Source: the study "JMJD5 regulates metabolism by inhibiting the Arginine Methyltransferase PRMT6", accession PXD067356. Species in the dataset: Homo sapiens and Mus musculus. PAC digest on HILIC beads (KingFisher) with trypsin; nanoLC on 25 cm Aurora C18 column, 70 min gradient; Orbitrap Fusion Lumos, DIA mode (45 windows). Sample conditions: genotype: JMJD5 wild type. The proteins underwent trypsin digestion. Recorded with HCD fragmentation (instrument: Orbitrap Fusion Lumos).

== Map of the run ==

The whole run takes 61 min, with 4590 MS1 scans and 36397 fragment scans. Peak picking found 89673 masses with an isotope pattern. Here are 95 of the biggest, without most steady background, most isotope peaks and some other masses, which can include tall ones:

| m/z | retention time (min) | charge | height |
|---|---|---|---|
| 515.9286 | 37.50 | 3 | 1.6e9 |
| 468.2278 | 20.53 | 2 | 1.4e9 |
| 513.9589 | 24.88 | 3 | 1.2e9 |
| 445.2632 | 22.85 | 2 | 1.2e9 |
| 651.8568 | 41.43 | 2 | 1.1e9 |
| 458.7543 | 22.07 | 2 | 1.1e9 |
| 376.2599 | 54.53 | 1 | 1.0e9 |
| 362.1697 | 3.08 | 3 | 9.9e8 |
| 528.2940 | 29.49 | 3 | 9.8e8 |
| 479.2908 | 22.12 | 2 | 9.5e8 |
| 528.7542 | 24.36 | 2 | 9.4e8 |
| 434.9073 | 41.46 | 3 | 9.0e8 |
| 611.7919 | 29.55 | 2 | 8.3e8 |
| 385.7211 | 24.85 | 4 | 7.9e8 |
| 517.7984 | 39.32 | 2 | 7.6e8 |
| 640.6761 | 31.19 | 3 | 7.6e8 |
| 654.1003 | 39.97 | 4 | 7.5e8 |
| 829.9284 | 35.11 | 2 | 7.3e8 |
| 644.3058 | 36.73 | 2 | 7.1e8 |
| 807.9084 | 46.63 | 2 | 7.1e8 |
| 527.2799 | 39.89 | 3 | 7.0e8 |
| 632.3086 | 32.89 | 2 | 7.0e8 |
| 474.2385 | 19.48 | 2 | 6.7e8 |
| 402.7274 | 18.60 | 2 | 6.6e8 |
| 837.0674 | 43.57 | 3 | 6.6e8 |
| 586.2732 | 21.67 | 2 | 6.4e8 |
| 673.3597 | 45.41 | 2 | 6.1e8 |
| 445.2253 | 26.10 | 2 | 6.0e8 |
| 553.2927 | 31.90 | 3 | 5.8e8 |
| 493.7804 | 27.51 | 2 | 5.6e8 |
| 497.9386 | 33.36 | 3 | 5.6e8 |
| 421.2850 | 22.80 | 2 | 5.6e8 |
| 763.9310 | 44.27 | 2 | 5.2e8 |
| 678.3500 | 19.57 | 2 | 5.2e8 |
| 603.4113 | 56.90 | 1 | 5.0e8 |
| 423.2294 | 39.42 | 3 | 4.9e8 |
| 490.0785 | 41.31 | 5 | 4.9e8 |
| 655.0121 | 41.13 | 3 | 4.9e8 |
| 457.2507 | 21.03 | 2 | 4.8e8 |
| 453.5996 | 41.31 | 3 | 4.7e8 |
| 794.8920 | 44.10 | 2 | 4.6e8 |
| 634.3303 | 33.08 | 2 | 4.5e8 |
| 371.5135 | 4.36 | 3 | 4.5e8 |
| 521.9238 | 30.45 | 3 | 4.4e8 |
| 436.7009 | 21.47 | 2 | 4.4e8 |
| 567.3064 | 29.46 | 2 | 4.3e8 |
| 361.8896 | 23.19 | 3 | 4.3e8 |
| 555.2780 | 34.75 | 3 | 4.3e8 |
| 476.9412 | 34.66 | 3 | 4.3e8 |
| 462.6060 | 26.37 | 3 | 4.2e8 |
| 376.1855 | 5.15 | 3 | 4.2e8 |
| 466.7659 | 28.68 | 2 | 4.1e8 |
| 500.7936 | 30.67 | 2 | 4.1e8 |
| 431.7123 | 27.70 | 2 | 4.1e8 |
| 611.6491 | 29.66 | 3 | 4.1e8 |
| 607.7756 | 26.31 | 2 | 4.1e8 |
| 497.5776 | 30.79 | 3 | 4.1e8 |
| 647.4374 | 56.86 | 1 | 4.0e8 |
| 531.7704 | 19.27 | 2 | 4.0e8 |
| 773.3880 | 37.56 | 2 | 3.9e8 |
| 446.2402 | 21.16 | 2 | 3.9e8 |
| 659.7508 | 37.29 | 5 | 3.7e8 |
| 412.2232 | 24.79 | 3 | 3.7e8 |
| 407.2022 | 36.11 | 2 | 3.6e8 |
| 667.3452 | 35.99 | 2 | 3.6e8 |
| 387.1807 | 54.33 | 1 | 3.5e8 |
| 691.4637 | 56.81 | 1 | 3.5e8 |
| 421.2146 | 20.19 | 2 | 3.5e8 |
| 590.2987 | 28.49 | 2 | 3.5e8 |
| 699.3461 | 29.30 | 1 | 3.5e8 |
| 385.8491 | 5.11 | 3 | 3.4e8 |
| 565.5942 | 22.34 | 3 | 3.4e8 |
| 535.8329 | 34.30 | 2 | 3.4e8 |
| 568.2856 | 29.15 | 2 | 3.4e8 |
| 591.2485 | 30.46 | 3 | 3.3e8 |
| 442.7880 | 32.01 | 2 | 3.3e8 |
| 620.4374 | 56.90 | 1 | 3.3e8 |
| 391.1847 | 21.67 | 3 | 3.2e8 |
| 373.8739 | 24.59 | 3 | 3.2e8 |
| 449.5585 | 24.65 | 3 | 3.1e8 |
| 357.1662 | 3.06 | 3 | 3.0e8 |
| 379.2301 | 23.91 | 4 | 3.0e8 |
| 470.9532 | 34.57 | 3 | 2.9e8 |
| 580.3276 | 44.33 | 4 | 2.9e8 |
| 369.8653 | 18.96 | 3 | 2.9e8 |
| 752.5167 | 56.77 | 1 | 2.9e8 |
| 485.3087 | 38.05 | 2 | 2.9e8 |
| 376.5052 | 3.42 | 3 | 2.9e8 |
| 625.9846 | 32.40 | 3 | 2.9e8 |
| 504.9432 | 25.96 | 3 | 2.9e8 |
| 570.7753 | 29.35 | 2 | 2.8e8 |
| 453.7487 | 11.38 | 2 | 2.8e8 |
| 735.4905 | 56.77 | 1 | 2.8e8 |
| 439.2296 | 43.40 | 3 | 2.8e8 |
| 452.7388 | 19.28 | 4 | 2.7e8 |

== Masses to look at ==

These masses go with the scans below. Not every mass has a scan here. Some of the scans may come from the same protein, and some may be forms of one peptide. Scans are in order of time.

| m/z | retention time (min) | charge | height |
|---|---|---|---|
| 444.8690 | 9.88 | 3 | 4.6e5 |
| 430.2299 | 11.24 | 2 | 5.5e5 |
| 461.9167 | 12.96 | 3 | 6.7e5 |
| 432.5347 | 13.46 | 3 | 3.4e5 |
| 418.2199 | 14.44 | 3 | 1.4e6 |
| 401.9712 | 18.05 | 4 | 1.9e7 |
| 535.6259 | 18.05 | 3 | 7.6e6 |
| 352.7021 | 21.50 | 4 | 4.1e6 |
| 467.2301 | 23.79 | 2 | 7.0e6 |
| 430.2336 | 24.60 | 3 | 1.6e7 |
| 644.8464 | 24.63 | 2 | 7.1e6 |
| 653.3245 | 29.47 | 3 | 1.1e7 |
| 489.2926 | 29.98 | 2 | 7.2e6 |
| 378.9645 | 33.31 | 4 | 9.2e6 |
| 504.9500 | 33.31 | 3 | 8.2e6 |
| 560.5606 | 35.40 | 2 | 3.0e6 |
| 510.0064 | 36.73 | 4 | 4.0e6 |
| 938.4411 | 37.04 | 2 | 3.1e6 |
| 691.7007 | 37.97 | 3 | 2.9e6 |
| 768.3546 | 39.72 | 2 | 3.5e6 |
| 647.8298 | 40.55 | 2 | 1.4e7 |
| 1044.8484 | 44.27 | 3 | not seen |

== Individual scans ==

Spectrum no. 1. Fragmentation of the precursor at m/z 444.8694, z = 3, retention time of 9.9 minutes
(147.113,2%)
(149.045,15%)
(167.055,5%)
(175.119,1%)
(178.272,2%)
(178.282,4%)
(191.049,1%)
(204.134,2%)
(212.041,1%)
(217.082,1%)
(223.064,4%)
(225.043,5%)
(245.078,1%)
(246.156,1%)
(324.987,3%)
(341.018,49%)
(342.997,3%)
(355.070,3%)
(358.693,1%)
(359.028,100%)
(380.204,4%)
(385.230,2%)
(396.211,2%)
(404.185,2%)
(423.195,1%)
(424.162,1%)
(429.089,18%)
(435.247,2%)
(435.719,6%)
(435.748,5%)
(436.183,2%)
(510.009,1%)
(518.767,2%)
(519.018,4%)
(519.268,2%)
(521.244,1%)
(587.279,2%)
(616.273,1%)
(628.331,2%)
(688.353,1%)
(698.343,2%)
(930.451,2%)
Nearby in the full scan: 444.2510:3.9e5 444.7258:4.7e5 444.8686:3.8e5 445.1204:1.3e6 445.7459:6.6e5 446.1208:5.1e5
Call: TGDETELHSSEK, 90%
Protein: Biorientation of chromosomes in cell division protein 1-like 1 (BOD1L1, Q8NFC6)
Identified fragments: 587.279: y5, 147.113: y1, 930.451: y8, 521.244: y9-H2O++, 616.273: y11++

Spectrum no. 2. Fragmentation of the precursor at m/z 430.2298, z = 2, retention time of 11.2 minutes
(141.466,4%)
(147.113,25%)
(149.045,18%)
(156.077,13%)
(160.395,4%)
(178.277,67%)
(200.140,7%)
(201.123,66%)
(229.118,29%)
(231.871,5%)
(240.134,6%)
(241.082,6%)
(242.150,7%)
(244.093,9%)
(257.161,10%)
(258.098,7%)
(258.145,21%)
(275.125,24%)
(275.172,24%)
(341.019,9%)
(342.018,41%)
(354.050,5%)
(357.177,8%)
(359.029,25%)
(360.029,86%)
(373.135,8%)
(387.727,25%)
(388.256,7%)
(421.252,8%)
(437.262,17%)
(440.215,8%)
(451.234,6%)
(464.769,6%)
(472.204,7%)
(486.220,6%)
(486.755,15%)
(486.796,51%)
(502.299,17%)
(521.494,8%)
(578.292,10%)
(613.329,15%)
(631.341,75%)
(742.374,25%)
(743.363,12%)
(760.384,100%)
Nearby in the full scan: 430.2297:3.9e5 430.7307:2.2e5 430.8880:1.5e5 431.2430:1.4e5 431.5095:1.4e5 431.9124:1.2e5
Call: VEENIQK, 99%
Protein: Biorientation of chromosomes in cell division protein 1-like 1 (BOD1L1, Q8NFC6)
Identified fragments: 760.384: y6, 631.341: y5, 201.123: a2, 229.118: b2, 742.374: y6-H2O, 147.113: y1, 275.172: y2, 258.145: y2-NH3, 502.299: y4, 613.329: y5-H2O, 743.363: y6-NH3, 257.161: y2-H2O, 244.093: int EN, 373.135: int EEN, 357.177: int ENI, 242.150: int IQ, 388.256: y3, 472.204: b4, 486.220: int EENI

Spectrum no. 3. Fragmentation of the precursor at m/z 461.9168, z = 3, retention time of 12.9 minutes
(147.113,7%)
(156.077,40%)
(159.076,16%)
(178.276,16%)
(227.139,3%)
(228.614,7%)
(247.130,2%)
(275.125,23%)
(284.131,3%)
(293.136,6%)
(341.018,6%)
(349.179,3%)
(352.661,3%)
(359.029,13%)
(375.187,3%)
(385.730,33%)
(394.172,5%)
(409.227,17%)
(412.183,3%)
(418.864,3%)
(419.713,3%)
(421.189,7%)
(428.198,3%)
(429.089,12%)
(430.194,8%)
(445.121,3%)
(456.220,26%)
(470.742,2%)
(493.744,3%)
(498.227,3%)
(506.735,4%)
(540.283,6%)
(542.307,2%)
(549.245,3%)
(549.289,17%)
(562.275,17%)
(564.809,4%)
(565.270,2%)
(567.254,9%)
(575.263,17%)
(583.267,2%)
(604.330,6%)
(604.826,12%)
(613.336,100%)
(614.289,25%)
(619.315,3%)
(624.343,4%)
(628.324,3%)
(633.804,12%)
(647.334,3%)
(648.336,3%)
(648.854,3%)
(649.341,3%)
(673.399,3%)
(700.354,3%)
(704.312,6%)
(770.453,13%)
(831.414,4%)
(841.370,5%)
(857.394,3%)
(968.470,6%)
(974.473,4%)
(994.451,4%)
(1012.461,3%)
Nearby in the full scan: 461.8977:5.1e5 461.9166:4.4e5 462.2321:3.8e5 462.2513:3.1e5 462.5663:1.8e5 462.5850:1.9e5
Call: SAPSRDPERLQK, 99%
Protein: E3 ubiquitin-protein ligase MARCHF7 (MARCHF7, Q9H992)
Identified fragments: 613.336: y10++, 385.730: y6++, 456.220: int PSRD, 614.289: b6, 409.227: y10+++, 159.076: b2, 770.453: y6, 604.826: y10-NH3++, 147.113: y1, 604.330: y10-H2O++, 564.809: y9++, 624.343: int PERLQ, 648.854: y11++, 498.227: int RDPE, 412.183: b8-NH3++, 619.315: b11++, 673.399: y5

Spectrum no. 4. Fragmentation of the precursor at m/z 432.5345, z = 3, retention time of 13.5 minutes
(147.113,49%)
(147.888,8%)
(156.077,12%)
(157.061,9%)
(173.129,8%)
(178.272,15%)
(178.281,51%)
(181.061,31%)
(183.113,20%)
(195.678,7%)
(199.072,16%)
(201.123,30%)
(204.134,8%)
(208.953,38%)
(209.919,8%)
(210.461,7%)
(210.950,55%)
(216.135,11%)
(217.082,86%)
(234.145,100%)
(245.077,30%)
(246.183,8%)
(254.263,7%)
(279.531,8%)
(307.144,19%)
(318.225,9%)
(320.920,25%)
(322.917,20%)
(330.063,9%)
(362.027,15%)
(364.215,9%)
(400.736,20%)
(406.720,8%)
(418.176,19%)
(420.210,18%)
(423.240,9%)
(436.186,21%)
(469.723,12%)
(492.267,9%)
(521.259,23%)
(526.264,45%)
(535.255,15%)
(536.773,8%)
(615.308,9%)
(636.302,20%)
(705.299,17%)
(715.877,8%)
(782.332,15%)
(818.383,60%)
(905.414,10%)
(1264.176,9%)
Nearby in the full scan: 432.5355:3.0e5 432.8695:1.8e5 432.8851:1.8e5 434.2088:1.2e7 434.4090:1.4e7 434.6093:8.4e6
Call: DELRTC(+57.02)TADSK, 99%
Protein: Biorientation of chromosomes in cell division protein 1-like 1 (BOD1L1, Q8NFC6)
Identified fragments: 234.145: y2, 217.082: a2, 147.113: y1, 526.264: y9++, 245.077: b2, 521.259: y5, 420.210: y4, 782.332: y7, 469.723: y8++, 216.135: y2-H2O, 615.308: b5

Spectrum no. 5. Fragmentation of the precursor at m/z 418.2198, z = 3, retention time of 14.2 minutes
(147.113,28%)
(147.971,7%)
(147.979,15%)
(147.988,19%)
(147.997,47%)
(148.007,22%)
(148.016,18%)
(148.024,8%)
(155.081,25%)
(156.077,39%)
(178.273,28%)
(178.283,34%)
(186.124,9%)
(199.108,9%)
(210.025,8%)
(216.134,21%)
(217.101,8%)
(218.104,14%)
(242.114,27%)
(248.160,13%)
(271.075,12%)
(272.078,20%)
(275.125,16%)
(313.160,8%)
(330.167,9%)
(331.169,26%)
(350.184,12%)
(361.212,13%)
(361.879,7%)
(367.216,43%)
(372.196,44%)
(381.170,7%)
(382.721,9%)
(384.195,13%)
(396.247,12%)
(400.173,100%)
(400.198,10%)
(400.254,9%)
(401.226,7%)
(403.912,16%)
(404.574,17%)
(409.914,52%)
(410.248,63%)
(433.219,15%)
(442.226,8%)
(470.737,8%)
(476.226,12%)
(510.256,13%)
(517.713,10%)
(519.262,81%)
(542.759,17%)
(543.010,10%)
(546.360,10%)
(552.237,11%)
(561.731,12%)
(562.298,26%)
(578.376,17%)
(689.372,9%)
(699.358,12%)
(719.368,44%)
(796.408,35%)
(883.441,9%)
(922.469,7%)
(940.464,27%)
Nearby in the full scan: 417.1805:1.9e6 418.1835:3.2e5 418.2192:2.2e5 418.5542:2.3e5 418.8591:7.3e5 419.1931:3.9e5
Call: SKPGSPHWQTK, 99%
Protein: Mediator of RNA polymerase II transcription subunit 17 (MED17, Q9NVC6)
Identified fragments: 519.262: y9++, 796.408: y6, 147.113: y1, 940.464: y8, 242.114: int PGS, 562.298: y4, 216.134: b2, 433.219: y7-H2O++, 510.256: y9-H2O++, 248.160: y2, 476.226: int PGSPH, 350.184: y5++, 699.358: y5, 883.441: y7, 199.108: b2-NH3, 470.737: y8++, 442.226: y7++

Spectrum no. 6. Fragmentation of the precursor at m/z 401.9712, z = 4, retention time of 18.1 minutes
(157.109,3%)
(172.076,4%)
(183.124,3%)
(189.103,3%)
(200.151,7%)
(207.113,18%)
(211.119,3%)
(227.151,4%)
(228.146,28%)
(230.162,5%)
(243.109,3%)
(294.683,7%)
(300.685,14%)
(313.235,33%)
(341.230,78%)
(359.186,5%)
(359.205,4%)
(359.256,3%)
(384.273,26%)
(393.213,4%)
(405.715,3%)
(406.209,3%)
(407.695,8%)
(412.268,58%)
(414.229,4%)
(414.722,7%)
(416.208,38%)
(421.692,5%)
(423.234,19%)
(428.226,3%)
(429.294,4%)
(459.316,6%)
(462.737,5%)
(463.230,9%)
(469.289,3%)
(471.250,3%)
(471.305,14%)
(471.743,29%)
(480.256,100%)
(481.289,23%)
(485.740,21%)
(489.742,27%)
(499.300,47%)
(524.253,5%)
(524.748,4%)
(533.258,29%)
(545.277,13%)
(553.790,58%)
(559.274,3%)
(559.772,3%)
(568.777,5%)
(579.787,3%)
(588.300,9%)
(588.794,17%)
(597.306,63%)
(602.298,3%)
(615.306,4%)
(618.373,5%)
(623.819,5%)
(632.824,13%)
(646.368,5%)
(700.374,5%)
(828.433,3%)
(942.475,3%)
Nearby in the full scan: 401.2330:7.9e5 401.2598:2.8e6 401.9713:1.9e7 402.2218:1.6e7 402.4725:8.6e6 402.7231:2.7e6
Call: RALASFNQEERRK, 99%
Protein: NF-kappa-B-activating protein (NKAP, Q8N5F7) (or a close relative)
Identified fragments: 480.256: y7++, 341.230: b3, 597.306: y9++, 412.268: b4, 553.790: y8++, 499.300: b5, 313.235: a3, 471.743: y7-NH3++, 228.146: b2, 384.273: a4, 481.289: b5-H2O, 423.234: y6++, 588.794: y9-NH3++, 471.305: a5, 545.277: y8-NH3++, 632.824: y10++, 588.300: y9-H2O++, 294.683: y4++, 200.151: a2, 414.722: y6-NH3++, 459.316: y3, 623.819: y10-H2O++, 230.162: y3++, 646.368: b6, 700.374: y5-NH3, 618.373: a6, 359.205: y5++, 414.229: y6-H2O++, 471.250: y7-H2O++, 828.433: y6-NH3, 211.119: b2-NH3, 243.109: int NQ, 942.475: y7-NH3

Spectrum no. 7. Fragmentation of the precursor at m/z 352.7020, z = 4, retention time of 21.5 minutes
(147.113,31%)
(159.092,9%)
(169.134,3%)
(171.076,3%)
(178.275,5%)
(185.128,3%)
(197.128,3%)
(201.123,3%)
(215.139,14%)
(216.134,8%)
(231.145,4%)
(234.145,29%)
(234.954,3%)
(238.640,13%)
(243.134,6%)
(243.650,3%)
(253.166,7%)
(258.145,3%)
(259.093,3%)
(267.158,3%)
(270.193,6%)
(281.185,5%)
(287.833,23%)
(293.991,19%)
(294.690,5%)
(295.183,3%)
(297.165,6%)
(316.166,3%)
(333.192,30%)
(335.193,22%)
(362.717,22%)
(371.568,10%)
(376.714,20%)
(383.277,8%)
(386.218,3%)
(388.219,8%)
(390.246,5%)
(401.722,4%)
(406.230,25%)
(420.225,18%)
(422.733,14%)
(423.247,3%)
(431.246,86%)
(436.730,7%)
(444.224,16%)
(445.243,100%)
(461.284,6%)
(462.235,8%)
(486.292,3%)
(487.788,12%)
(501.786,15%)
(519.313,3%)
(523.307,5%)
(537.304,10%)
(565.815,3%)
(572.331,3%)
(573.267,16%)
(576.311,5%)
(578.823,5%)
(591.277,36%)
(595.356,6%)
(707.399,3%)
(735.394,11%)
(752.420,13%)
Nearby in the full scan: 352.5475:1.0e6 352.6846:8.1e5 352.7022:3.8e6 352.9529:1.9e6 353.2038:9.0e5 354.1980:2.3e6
Call: RYRIYHLATSK, 99%
Protein: Breast cancer type 2 susceptibility protein (BRCA2, P51587)
Identified fragments: 445.243: b6++, 147.113: y1, 234.145: y2, 406.230: y4, 335.193: y3, 376.714: b5++, 501.786: b7++, 238.640: b3++, 752.420: b5, 735.394: b5-NH3, 537.304: b8++, 216.134: y2-H2O, 388.219: y4-H2O, 436.730: b6-NH3++, 270.193: int RI, 297.165: b6+++, 578.823: b9-H2O++, 572.331: b4-NH3, 295.183: b4++, 519.313: y5, 185.128: int LA

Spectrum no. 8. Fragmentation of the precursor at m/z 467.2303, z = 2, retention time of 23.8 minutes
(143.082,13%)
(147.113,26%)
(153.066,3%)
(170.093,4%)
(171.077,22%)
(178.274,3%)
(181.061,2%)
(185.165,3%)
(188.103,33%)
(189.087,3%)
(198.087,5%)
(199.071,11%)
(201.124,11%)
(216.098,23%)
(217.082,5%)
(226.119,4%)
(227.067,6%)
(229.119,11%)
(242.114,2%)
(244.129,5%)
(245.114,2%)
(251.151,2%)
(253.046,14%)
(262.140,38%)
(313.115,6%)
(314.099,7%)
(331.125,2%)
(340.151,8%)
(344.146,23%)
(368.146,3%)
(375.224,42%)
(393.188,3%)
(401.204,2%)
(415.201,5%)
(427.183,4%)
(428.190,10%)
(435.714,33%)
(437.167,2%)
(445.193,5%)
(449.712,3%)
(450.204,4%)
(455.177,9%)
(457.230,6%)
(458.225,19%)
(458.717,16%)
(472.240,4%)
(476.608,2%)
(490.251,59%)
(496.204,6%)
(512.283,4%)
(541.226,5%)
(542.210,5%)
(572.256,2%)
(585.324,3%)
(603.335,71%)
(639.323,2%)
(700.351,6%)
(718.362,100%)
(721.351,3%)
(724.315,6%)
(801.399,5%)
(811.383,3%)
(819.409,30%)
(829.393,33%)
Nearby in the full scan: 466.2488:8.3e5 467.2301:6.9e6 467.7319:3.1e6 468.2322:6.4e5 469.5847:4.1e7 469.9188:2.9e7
Call: NTDLDLDK, 50% / NTDIDLDK, 50%
The I/L forms fit the peaks equally well.
Protein: Mediator of RNA polymerase II transcription subunit 17 (MED17, Q9NVC6)
Identified fragments under the best match: 718.362: y6, 603.335: y5, 490.251: y4, 375.224: y3, 262.140: y2, 188.103: a2, 819.409: y7, 147.113: y1, 216.098: b2, 344.146: int DLD, 458.225: parent-H2O++, 458.717: parent-NH3++, 229.119: int DL, 199.071: b2-NH3, 201.124: int DL-CO, 314.099: b3-NH3, 457.230: int DLDL, 313.115: b3-H2O, 700.351: y6-H2O, 217.082: int TD, 198.087: b2-H2O, 542.210: b5-NH3, 445.193: int TDLD, 801.399: y7-H2O, 541.226: b5-H2O, 244.129: y2-H2O, 472.240: y4-H2O, 427.183: b4-NH3, 189.087: int TD-CO, 585.324: y5-H2O, 331.125: b3, 401.204: y7-H2O++, 245.114: y2-NH3

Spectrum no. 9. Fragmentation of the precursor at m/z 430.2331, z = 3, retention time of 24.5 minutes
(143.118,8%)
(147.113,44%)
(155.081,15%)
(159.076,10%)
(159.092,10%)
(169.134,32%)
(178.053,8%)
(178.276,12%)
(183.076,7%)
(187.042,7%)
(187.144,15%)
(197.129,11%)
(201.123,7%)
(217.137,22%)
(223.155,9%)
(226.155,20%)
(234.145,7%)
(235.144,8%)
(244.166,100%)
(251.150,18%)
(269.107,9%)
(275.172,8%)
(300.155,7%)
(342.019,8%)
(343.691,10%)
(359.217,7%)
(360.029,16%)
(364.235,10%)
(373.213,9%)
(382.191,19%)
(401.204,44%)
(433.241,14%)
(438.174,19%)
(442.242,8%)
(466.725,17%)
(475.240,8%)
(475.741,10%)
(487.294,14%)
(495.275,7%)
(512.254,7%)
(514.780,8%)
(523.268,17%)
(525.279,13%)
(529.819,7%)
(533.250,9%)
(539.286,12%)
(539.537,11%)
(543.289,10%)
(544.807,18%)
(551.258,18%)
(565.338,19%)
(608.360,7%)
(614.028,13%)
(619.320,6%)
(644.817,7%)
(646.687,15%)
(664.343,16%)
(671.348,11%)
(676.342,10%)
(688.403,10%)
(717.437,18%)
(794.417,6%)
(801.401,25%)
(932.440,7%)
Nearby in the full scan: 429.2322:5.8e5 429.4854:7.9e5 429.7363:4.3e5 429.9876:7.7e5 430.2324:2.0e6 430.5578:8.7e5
Call: LMHILHANDPK, 99%
Protein: Breast cancer type 2 susceptibility protein (BRCA2, P51587)
Identified fragments: 244.166: y2, 147.113: y1, 217.137: a2, 226.155: y2-H2O, 438.174: int HAND, 382.191: b3, 523.268: b9++, 364.235: int HIL, 373.213: b6++, 608.360: b5, 495.275: b4, 794.417: y7

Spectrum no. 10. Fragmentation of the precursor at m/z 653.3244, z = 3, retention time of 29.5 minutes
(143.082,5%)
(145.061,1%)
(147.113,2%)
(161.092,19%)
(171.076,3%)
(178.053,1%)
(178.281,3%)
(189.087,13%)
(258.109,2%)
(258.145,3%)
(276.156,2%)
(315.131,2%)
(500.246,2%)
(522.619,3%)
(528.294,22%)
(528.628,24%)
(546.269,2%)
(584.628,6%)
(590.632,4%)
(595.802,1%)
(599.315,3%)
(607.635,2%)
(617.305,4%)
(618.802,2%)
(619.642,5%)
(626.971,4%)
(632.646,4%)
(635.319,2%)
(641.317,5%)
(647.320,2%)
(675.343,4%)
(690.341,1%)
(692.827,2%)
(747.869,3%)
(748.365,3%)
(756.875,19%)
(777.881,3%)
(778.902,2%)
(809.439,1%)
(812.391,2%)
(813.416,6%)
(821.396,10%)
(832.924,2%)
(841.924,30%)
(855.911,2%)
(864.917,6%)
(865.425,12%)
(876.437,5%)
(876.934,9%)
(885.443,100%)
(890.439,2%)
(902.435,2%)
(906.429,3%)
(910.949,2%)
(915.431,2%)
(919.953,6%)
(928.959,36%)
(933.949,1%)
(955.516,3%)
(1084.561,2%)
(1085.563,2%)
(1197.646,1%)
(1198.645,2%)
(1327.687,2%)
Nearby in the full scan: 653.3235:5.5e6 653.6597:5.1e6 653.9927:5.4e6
Call: TSSGLYIFRNEREEEK, 99%
Protein: Breast cancer type 2 susceptibility protein (BRCA2, P51587)
Identified fragments: 885.443: y14++, 928.959: y15++, 161.092: a2, 756.875: y11++, 189.087: b2, 876.934: y14-NH3++, 919.953: y15-H2O++, 813.416: y12++, 876.437: y14-H2O++, 619.642: y15+++, 590.632: y14+++, 675.343: y10++, 171.076: b2-H2O, 906.429: b15++, 748.365: y11-NH3++, 258.145: y2-H2O, 747.869: y11-H2O++, 832.924: y13-H2O++, 147.113: y1, 258.109: b3-H2O, 647.320: parent-H2O+++, 276.156: y2, 618.802: y9++, 315.131: b4-H2O, 145.061: int SG, 690.341: y5

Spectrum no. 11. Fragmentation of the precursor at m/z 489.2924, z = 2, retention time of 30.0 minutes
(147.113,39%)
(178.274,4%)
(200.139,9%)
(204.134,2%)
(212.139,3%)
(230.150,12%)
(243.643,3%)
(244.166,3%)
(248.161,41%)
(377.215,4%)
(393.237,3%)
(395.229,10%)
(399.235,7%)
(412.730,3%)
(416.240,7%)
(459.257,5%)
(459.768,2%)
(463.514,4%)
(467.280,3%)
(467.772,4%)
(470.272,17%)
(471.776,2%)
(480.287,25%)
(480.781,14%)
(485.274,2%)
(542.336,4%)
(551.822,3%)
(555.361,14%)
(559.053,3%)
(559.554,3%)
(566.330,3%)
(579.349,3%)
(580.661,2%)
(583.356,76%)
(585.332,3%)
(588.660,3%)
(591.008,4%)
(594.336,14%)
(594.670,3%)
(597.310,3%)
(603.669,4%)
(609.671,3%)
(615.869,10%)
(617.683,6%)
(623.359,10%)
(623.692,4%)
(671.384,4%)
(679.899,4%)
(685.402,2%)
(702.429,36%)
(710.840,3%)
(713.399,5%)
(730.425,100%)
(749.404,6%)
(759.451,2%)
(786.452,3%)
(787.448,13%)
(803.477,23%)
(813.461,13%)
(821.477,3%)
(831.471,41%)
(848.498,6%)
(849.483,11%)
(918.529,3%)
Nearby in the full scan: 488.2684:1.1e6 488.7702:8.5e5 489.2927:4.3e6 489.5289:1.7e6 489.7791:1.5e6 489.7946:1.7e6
Call: RLEALFTK, 99%
Protein: Breast cancer type 2 susceptibility protein (BRCA2, P51587)
Identified fragments: 730.425: b6, 583.356: b5, 831.471: b7, 248.161: y2, 147.113: y1, 702.429: a6, 480.287: parent-H2O++, 803.477: a7, 470.272: b4, 555.361: a5, 480.781: parent-NH3++, 813.461: b7-H2O, 230.150: y2-H2O, 395.229: y3, 399.235: b3, 416.240: b7++, 713.399: b6-NH3, 377.215: y3-H2O, 579.349: y5, 566.330: b5-NH3, 821.477: y7

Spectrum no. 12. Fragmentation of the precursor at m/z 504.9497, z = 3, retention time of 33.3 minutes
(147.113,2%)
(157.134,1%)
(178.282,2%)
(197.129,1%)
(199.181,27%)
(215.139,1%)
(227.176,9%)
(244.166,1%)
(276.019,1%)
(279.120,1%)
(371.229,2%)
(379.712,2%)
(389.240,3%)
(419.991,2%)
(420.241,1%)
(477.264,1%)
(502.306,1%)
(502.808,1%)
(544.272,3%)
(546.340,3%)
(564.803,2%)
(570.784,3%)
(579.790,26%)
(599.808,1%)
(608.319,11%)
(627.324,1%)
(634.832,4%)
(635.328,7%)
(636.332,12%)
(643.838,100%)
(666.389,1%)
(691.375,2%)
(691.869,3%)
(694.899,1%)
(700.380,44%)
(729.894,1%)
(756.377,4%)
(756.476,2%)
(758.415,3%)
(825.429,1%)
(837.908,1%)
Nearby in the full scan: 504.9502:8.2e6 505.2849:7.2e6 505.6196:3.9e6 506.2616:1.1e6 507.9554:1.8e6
Call: ILASFREMVYRK, 99%
Protein: NF-kappa-B-activating protein (NKAP, Q8N5F7) (or a close relative)
Identified fragments: 643.838: y10++, 700.380: y11++, 199.181: a2, 608.319: y9++, 227.176: b2, 635.328: y10-NH3++, 634.832: y10-H2O++, 691.869: y11-NH3++, 147.113: y1, 691.375: y11-H2O++, 564.803: y8++, 825.429: y6, 599.808: y9-NH3++

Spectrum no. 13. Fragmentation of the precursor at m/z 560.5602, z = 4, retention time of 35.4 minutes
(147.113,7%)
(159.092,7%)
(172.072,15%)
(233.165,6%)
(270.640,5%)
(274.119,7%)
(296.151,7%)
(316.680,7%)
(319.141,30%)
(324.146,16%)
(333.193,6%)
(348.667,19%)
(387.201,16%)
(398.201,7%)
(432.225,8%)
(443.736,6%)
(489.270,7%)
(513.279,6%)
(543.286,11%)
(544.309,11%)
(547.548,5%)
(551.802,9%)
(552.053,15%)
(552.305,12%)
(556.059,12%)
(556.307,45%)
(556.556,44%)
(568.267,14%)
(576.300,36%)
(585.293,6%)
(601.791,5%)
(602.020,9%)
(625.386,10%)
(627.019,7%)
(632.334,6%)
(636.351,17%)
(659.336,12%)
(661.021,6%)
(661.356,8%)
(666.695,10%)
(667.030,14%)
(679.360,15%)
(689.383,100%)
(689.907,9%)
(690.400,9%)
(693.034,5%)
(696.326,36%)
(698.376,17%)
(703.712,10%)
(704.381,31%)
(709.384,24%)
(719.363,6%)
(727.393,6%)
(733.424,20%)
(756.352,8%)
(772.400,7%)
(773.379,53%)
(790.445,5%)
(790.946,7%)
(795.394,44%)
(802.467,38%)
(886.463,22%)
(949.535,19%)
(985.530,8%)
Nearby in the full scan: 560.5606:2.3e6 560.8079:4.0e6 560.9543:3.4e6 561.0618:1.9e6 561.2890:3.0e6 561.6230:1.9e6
Call: LQRDFNSELLRLRQHWK, 90%
Protein: Mediator of RNA polymerase II transcription subunit 17 (MED17, Q9NVC6)
Identified fragments: 556.307: parent-NH3++++, 556.556: parent-NH3++++ M+1, 709.384: y16+++, 733.424: y11++, 636.351: b15+++, 698.376: b16+++, 667.030: y15+++ M+1, 556.059: parent-H2O++++, 625.386: y9++, 666.695: y15+++, 689.907: y10++, 147.113: y1, 790.946: y12++ M+1, 159.092: imm W, 513.279: b4, 333.193: y2, 790.445: y12++
Looks chimeric with: GNFILSAGVDK [z=2] - 172.072: b2, 319.141: b3, 432.225: b4, 489.270: y5, 576.300: y6, 689.383: y7, 802.467: y8, 949.535: y9

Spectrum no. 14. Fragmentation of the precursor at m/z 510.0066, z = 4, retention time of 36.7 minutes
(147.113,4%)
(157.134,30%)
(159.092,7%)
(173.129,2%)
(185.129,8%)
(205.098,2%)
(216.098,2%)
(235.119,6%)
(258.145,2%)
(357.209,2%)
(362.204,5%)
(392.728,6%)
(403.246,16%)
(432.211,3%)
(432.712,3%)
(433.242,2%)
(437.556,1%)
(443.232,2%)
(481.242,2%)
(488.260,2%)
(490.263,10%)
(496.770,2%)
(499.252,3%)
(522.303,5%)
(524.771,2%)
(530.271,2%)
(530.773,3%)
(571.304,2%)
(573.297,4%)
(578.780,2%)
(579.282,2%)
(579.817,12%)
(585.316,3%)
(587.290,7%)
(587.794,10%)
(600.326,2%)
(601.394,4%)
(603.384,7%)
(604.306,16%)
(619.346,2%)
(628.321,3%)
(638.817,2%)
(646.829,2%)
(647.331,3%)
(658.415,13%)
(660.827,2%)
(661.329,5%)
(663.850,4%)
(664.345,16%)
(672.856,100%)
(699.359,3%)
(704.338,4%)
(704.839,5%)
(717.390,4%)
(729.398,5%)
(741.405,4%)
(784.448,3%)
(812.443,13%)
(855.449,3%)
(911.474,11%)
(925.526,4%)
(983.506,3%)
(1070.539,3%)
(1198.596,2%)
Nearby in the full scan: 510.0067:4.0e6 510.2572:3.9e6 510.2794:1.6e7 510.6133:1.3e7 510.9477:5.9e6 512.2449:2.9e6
Call: QTLSSIMMPHPASAPFGHK, 90%
Protein: Mediator of RNA polymerase II transcription subunit 17 (MED17, Q9NVC6)
Identified fragments: 911.474: y9, 704.839: y13++ M+1, 704.338: y13++, 147.113: y1, 573.297: y11++, 499.252: b5-H2O, 585.316: y5, 488.260: y4, 638.817: y12++, 524.771: y10++
Looks chimeric with: ALWDRGLLNGASQK [z=3] - 185.129: b2, 362.204: y3, 433.242: y4, 490.263: y5, 604.306: y6, 699.359: b6, 717.390: y7, 812.443: b7, 925.526: b8

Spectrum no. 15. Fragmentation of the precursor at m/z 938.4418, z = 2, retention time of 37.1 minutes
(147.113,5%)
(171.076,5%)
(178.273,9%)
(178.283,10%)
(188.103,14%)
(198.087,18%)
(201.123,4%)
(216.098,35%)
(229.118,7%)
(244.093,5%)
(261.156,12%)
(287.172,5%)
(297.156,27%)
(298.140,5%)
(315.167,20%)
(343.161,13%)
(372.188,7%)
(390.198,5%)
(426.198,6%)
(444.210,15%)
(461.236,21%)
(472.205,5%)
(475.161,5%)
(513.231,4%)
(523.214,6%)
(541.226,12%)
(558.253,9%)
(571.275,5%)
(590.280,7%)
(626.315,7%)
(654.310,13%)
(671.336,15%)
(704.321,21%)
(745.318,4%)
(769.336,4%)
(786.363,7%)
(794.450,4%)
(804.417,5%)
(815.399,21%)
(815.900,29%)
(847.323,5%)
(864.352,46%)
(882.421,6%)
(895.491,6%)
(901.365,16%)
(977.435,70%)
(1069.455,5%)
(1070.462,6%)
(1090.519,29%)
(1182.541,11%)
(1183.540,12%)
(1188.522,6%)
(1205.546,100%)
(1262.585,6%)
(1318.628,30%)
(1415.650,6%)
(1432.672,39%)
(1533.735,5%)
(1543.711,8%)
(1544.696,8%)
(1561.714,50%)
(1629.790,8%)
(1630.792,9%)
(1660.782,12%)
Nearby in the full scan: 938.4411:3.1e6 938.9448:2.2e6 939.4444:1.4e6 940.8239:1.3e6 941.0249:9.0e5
Call: NTVENIDILC(+57.02)NEAENK, 99%
Protein: Breast cancer type 2 susceptibility protein (BRCA2, P51587)
Identified fragments: 1205.546: y10, 977.435: y8, 1561.714: y13, 864.352: y7, 1432.672: y12, 216.098: b2, 1318.628: y11, 1090.519: y9, 297.156: b3-H2O, 461.236: y4, 704.321: y6, 315.167: b3, 198.087: b2-H2O, 444.210: b4, 671.336: b6, 188.103: a2, 654.310: b6-NH3, 343.161: int VEN, 261.156: y2, 541.226: b5-NH3, 1660.782: y14, 558.253: b5, 1544.696: y13-NH3, 1543.711: y13-H2O, 229.118: int VE, 590.280: y5, 372.188: y3-H2O, 786.363: b7, 426.198: b4-H2O, 882.421: b8-NH3, 1188.522: y10-NH3, 1415.650: b12, 147.113: y1, 847.323: y7-NH3, 472.205: int ENID, 390.198: y3, 298.140: b3-NH3, 287.172: a3, 244.093: int EN, 475.161: int C(+57.02)NEA, 201.123: int TV, 769.336: b7-NH3

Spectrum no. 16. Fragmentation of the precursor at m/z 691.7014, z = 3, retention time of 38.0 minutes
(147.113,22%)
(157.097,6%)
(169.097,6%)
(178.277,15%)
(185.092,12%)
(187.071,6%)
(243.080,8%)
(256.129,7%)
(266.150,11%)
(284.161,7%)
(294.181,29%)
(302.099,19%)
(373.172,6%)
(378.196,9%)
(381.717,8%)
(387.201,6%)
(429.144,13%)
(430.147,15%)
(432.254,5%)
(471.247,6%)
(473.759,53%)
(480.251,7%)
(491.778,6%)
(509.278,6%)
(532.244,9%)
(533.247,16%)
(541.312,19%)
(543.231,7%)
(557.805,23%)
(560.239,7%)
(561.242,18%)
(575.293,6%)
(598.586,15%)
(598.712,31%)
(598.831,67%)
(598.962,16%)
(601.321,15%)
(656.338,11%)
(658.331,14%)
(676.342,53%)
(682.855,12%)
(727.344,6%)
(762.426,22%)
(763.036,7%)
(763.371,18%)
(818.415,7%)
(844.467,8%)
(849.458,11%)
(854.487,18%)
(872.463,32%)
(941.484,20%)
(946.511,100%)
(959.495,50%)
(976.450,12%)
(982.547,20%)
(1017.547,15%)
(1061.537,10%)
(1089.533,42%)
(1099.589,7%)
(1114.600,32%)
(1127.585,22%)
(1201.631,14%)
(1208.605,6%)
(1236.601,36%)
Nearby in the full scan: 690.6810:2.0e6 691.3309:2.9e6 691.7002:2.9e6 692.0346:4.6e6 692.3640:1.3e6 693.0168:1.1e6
Call: (+43.01)-RIDFTPVSPAPSPTRGFGK, 55%
Protein: PABIR family member 2 (PABIR2, Q7Z309), if the peptide is right
Identified fragments: 946.511: y9, 473.759: y9++, 676.342: b5, 959.495: b8, 872.463: b7, 1114.600: y11, 557.805: y11++, 147.113: y1, 762.426: y7, 1127.585: b10, 941.484: b8-H2O, 1017.547: y10, 601.321: y12++, 1201.631: y12, 658.331: b5-H2O, 185.092: int SP, 266.150: int PAP, 849.458: y8, 656.338: b12++, 378.196: b6-H2O++, 381.717: y7++, 844.467: a7, 1099.589: a10, 256.129: int SPA, 284.161: int PVS, 480.251: b8++, 387.201: b6++, 509.278: y10++, 157.097: int SP-CO, 575.293: b4, 169.097: int PA, 471.247: b8-H2O++

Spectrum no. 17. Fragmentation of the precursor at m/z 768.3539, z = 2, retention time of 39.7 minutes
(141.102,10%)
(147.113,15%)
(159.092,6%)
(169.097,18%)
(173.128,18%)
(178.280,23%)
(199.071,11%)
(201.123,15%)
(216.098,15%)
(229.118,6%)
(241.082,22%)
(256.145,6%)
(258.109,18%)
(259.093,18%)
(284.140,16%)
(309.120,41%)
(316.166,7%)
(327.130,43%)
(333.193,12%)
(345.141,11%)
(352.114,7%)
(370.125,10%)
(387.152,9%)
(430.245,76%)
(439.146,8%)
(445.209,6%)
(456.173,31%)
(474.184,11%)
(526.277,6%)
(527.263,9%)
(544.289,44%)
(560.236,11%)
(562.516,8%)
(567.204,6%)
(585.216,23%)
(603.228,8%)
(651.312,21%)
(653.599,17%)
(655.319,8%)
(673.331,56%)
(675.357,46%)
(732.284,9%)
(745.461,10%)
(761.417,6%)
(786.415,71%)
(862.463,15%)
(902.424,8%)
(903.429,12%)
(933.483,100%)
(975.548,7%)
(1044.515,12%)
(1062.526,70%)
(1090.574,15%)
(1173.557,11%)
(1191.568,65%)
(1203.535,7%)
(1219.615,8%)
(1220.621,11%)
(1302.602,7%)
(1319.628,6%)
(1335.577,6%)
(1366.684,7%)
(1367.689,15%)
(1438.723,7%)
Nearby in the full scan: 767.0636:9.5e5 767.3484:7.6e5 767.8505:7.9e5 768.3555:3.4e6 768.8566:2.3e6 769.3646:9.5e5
Call: ESQEEFLENPWK, 99%
Protein: NF-kappa-B-activating protein (NKAP, Q8N5F7)
Identified fragments: 933.483: y7, 430.245: y3, 786.415: y6, 1062.526: y8, 1191.568: y9, 673.331: y5, 544.289: y4, 327.130: b3-H2O, 456.173: b4-H2O, 585.216: b5-H2O, 241.082: int EE-H2O, 651.312: y10-H2O++, 258.109: int QE, 259.093: int EE, 284.140: int PW, 147.113: y1, 216.098: int SQ, 1044.515: y8-H2O, 333.193: y2, 345.141: b3, 1173.557: y9-H2O, 474.184: b4, 199.071: b2-H2O, 387.152: int QEE, 732.284: b6-H2O, 527.263: y4-NH3, 655.319: y5-H2O, 603.228: b5, 1302.602: y10-NH3, 316.166: y2-NH3, 1319.628: y10, 526.277: y4-H2O, 256.145: int PW-CO, 159.092: imm W

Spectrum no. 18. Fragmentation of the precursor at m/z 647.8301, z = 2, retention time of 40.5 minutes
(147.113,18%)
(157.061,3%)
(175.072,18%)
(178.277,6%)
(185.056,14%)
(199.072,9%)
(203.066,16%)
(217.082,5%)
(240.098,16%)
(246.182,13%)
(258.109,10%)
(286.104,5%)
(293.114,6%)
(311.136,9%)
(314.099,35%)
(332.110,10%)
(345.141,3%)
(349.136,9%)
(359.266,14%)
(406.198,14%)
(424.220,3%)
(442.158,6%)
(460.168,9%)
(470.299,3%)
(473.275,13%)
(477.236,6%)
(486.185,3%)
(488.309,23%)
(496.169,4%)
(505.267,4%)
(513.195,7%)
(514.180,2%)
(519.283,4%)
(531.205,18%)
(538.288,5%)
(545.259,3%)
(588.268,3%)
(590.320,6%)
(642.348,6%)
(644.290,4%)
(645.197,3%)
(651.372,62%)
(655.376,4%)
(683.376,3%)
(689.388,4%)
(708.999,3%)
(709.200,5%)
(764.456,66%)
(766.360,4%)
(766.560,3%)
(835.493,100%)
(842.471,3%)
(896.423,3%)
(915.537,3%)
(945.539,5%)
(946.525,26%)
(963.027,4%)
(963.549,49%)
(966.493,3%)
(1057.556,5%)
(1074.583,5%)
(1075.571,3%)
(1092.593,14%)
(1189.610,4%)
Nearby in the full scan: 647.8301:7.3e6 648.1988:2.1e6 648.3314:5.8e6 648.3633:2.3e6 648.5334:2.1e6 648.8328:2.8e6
Call: DSEQALYELVK, 99%
Protein: Mesoderm induction early response protein 2 (MIER2, Q8N344)
Identified fragments: 835.493: y7, 764.456: y6, 651.372: y5, 963.549: y8, 314.099: b3-H2O, 946.525: y8-NH3, 488.309: y4, 147.113: y1, 175.072: a2, 531.205: b5, 240.098: int EQ-H2O, 203.066: b2, 359.266: y3, 1092.593: y9, 406.198: int LYE, 185.056: b2-H2O, 473.275: y8-H2O++, 246.182: y2, 258.109: int EQ, 332.110: b3, 460.168: b4, 199.072: int SE-H2O, 513.195: b5-H2O, 293.114: int YE, 590.320: y10++, 442.158: b4-H2O, 477.236: int ALYE, 538.288: y9-NH3++, 217.082: int SE, 1074.583: y9-H2O, 945.539: y8-H2O, 519.283: int LYEL, 505.267: int YELV, 644.290: b6, 345.141: int SEQ, 1075.571: y9-NH3, 470.299: y4-H2O, 514.180: b5-NH3

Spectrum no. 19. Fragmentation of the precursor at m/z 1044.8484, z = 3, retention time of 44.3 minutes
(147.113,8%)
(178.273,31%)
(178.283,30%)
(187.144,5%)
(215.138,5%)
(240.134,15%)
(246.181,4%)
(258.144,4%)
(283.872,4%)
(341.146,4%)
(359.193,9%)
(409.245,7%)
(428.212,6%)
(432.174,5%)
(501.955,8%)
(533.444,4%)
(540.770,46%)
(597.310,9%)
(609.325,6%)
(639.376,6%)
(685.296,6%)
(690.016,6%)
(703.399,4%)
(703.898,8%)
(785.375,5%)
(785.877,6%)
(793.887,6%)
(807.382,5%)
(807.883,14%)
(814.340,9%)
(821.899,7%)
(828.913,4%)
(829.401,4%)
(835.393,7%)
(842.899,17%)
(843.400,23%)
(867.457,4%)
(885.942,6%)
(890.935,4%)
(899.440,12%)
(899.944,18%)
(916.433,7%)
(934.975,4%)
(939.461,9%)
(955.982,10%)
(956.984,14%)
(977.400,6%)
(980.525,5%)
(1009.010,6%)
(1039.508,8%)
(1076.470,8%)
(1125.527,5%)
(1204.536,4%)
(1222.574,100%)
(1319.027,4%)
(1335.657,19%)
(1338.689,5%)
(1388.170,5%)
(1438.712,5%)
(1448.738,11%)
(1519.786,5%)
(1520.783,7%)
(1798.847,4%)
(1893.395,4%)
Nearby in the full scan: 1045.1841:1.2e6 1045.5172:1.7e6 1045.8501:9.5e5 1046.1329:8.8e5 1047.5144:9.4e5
Call: (+43.01)-TLTSQDDKPLNYGHALLPGEGAAMAEYVK, 40%
Protein: NF-kappa-B-activating protein (NKAP, Q8N5F7), if the peptide is right
Identified fragments: 1222.574: y12, 843.400: b15++ M+1, 1335.657: y13, 899.944: b16++ M+1, 842.899: b15++, 240.134: b2-H2O, 899.440: b16++, 1448.738: y14, 955.982: b17++, 939.461: y9, 359.193: b3, 147.113: y1, 409.245: y3, 1520.783: y15 M+1, 609.325: y5, 428.212: b4-H2O, 432.174: int TSQD, 215.138: int LT, 807.382: b14++, 187.144: int LT-CO, 1125.527: y11, 1519.786: y15, 890.935: b16-NH3++, 246.181: y2, 341.146: int PGEG, 258.144: b2

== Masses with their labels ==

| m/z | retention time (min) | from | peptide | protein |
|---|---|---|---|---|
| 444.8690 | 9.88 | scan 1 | TGDETELHSSEK | BOD1L1 |
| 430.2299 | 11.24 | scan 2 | VEENIQK | BOD1L1 |
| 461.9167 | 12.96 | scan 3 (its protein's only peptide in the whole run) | SAPSRDPERLQK | MARCHF7 (rests on one peptide) |
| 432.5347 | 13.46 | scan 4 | DELRTC(+57.02)TADSK | BOD1L1 |
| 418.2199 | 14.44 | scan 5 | SKPGSPHWQTK | MED17 |
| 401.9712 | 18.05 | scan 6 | RALASFNQEERRK | NKAP (or a close relative) |
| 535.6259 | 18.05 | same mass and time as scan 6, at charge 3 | RALASFNQEERRK | NKAP (or a close relative) |
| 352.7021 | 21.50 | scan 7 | RYRIYHLATSK | BRCA2 |
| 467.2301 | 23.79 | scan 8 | NTDLDLDK (I or L uncertain) | MED17 |
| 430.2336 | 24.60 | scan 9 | LMHILHANDPK | BRCA2 |
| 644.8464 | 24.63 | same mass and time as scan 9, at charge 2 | LMHILHANDPK | BRCA2 |
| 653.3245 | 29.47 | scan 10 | TSSGLYIFRNEREEEK | BRCA2 |
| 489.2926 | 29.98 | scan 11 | RLEALFTK | BRCA2 |
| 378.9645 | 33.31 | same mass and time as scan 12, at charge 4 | ILASFREMVYRK | NKAP (or a close relative) |
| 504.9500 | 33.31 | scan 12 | ILASFREMVYRK | NKAP (or a close relative) |
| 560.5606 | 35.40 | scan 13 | LQRDFNSELLRLRQHWK | MED17 |
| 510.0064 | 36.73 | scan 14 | QTLSSIMMPHPASAPFGHK | MED17 |
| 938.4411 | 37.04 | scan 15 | NTVENIDILC(+57.02)NEAENK | BRCA2 |
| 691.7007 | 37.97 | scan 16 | (+43.01)-RIDFTPVSPAPSPTRGFGK (uncertain) | PABIR2, if the peptide is right |
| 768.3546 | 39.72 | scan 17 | ESQEEFLENPWK | NKAP |
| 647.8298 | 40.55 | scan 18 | DSEQALYELVK | MIER2 |
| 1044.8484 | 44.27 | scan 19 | (+43.01)-TLTSQDDKPLNYGHALLPGEGAAMAEYVK (only a guess) | NKAP, if the peptide is right |

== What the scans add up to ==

- Scans 1, 2 and 4: 3 peptides of Biorientation of chromosomes in cell division protein 1-like 1 (BOD1L1, Q8NFC6). These scans cover residues 753-764, 768-774 and 1165-1175 of its 3051 residues.
- Scans 5, 8, 13 and 14: 4 peptides of Mediator of RNA polymerase II transcription subunit 17 (MED17, Q9NVC6). These scans cover residues 179-195, 227-234, 284-294 and 385-403 of its 651 residues.
- Scans 6, 12 and 17: 3 peptides of NF-kappa-B-activating protein (NKAP, Q8N5F7). These scans cover residues 268-279, 380-392 and 397-408 of its 415 residues. 2 of the peptides could also come from a close relative. Scan 19 may belong here too.
- Scans 7, 9, 10, 11 and 15: 5 peptides of Breast cancer type 2 susceptibility protein (BRCA2, P51587). These scans cover residues 2834-2849, 2861-2868, 3005-3015 and 3164-3190 of its 3418 residues.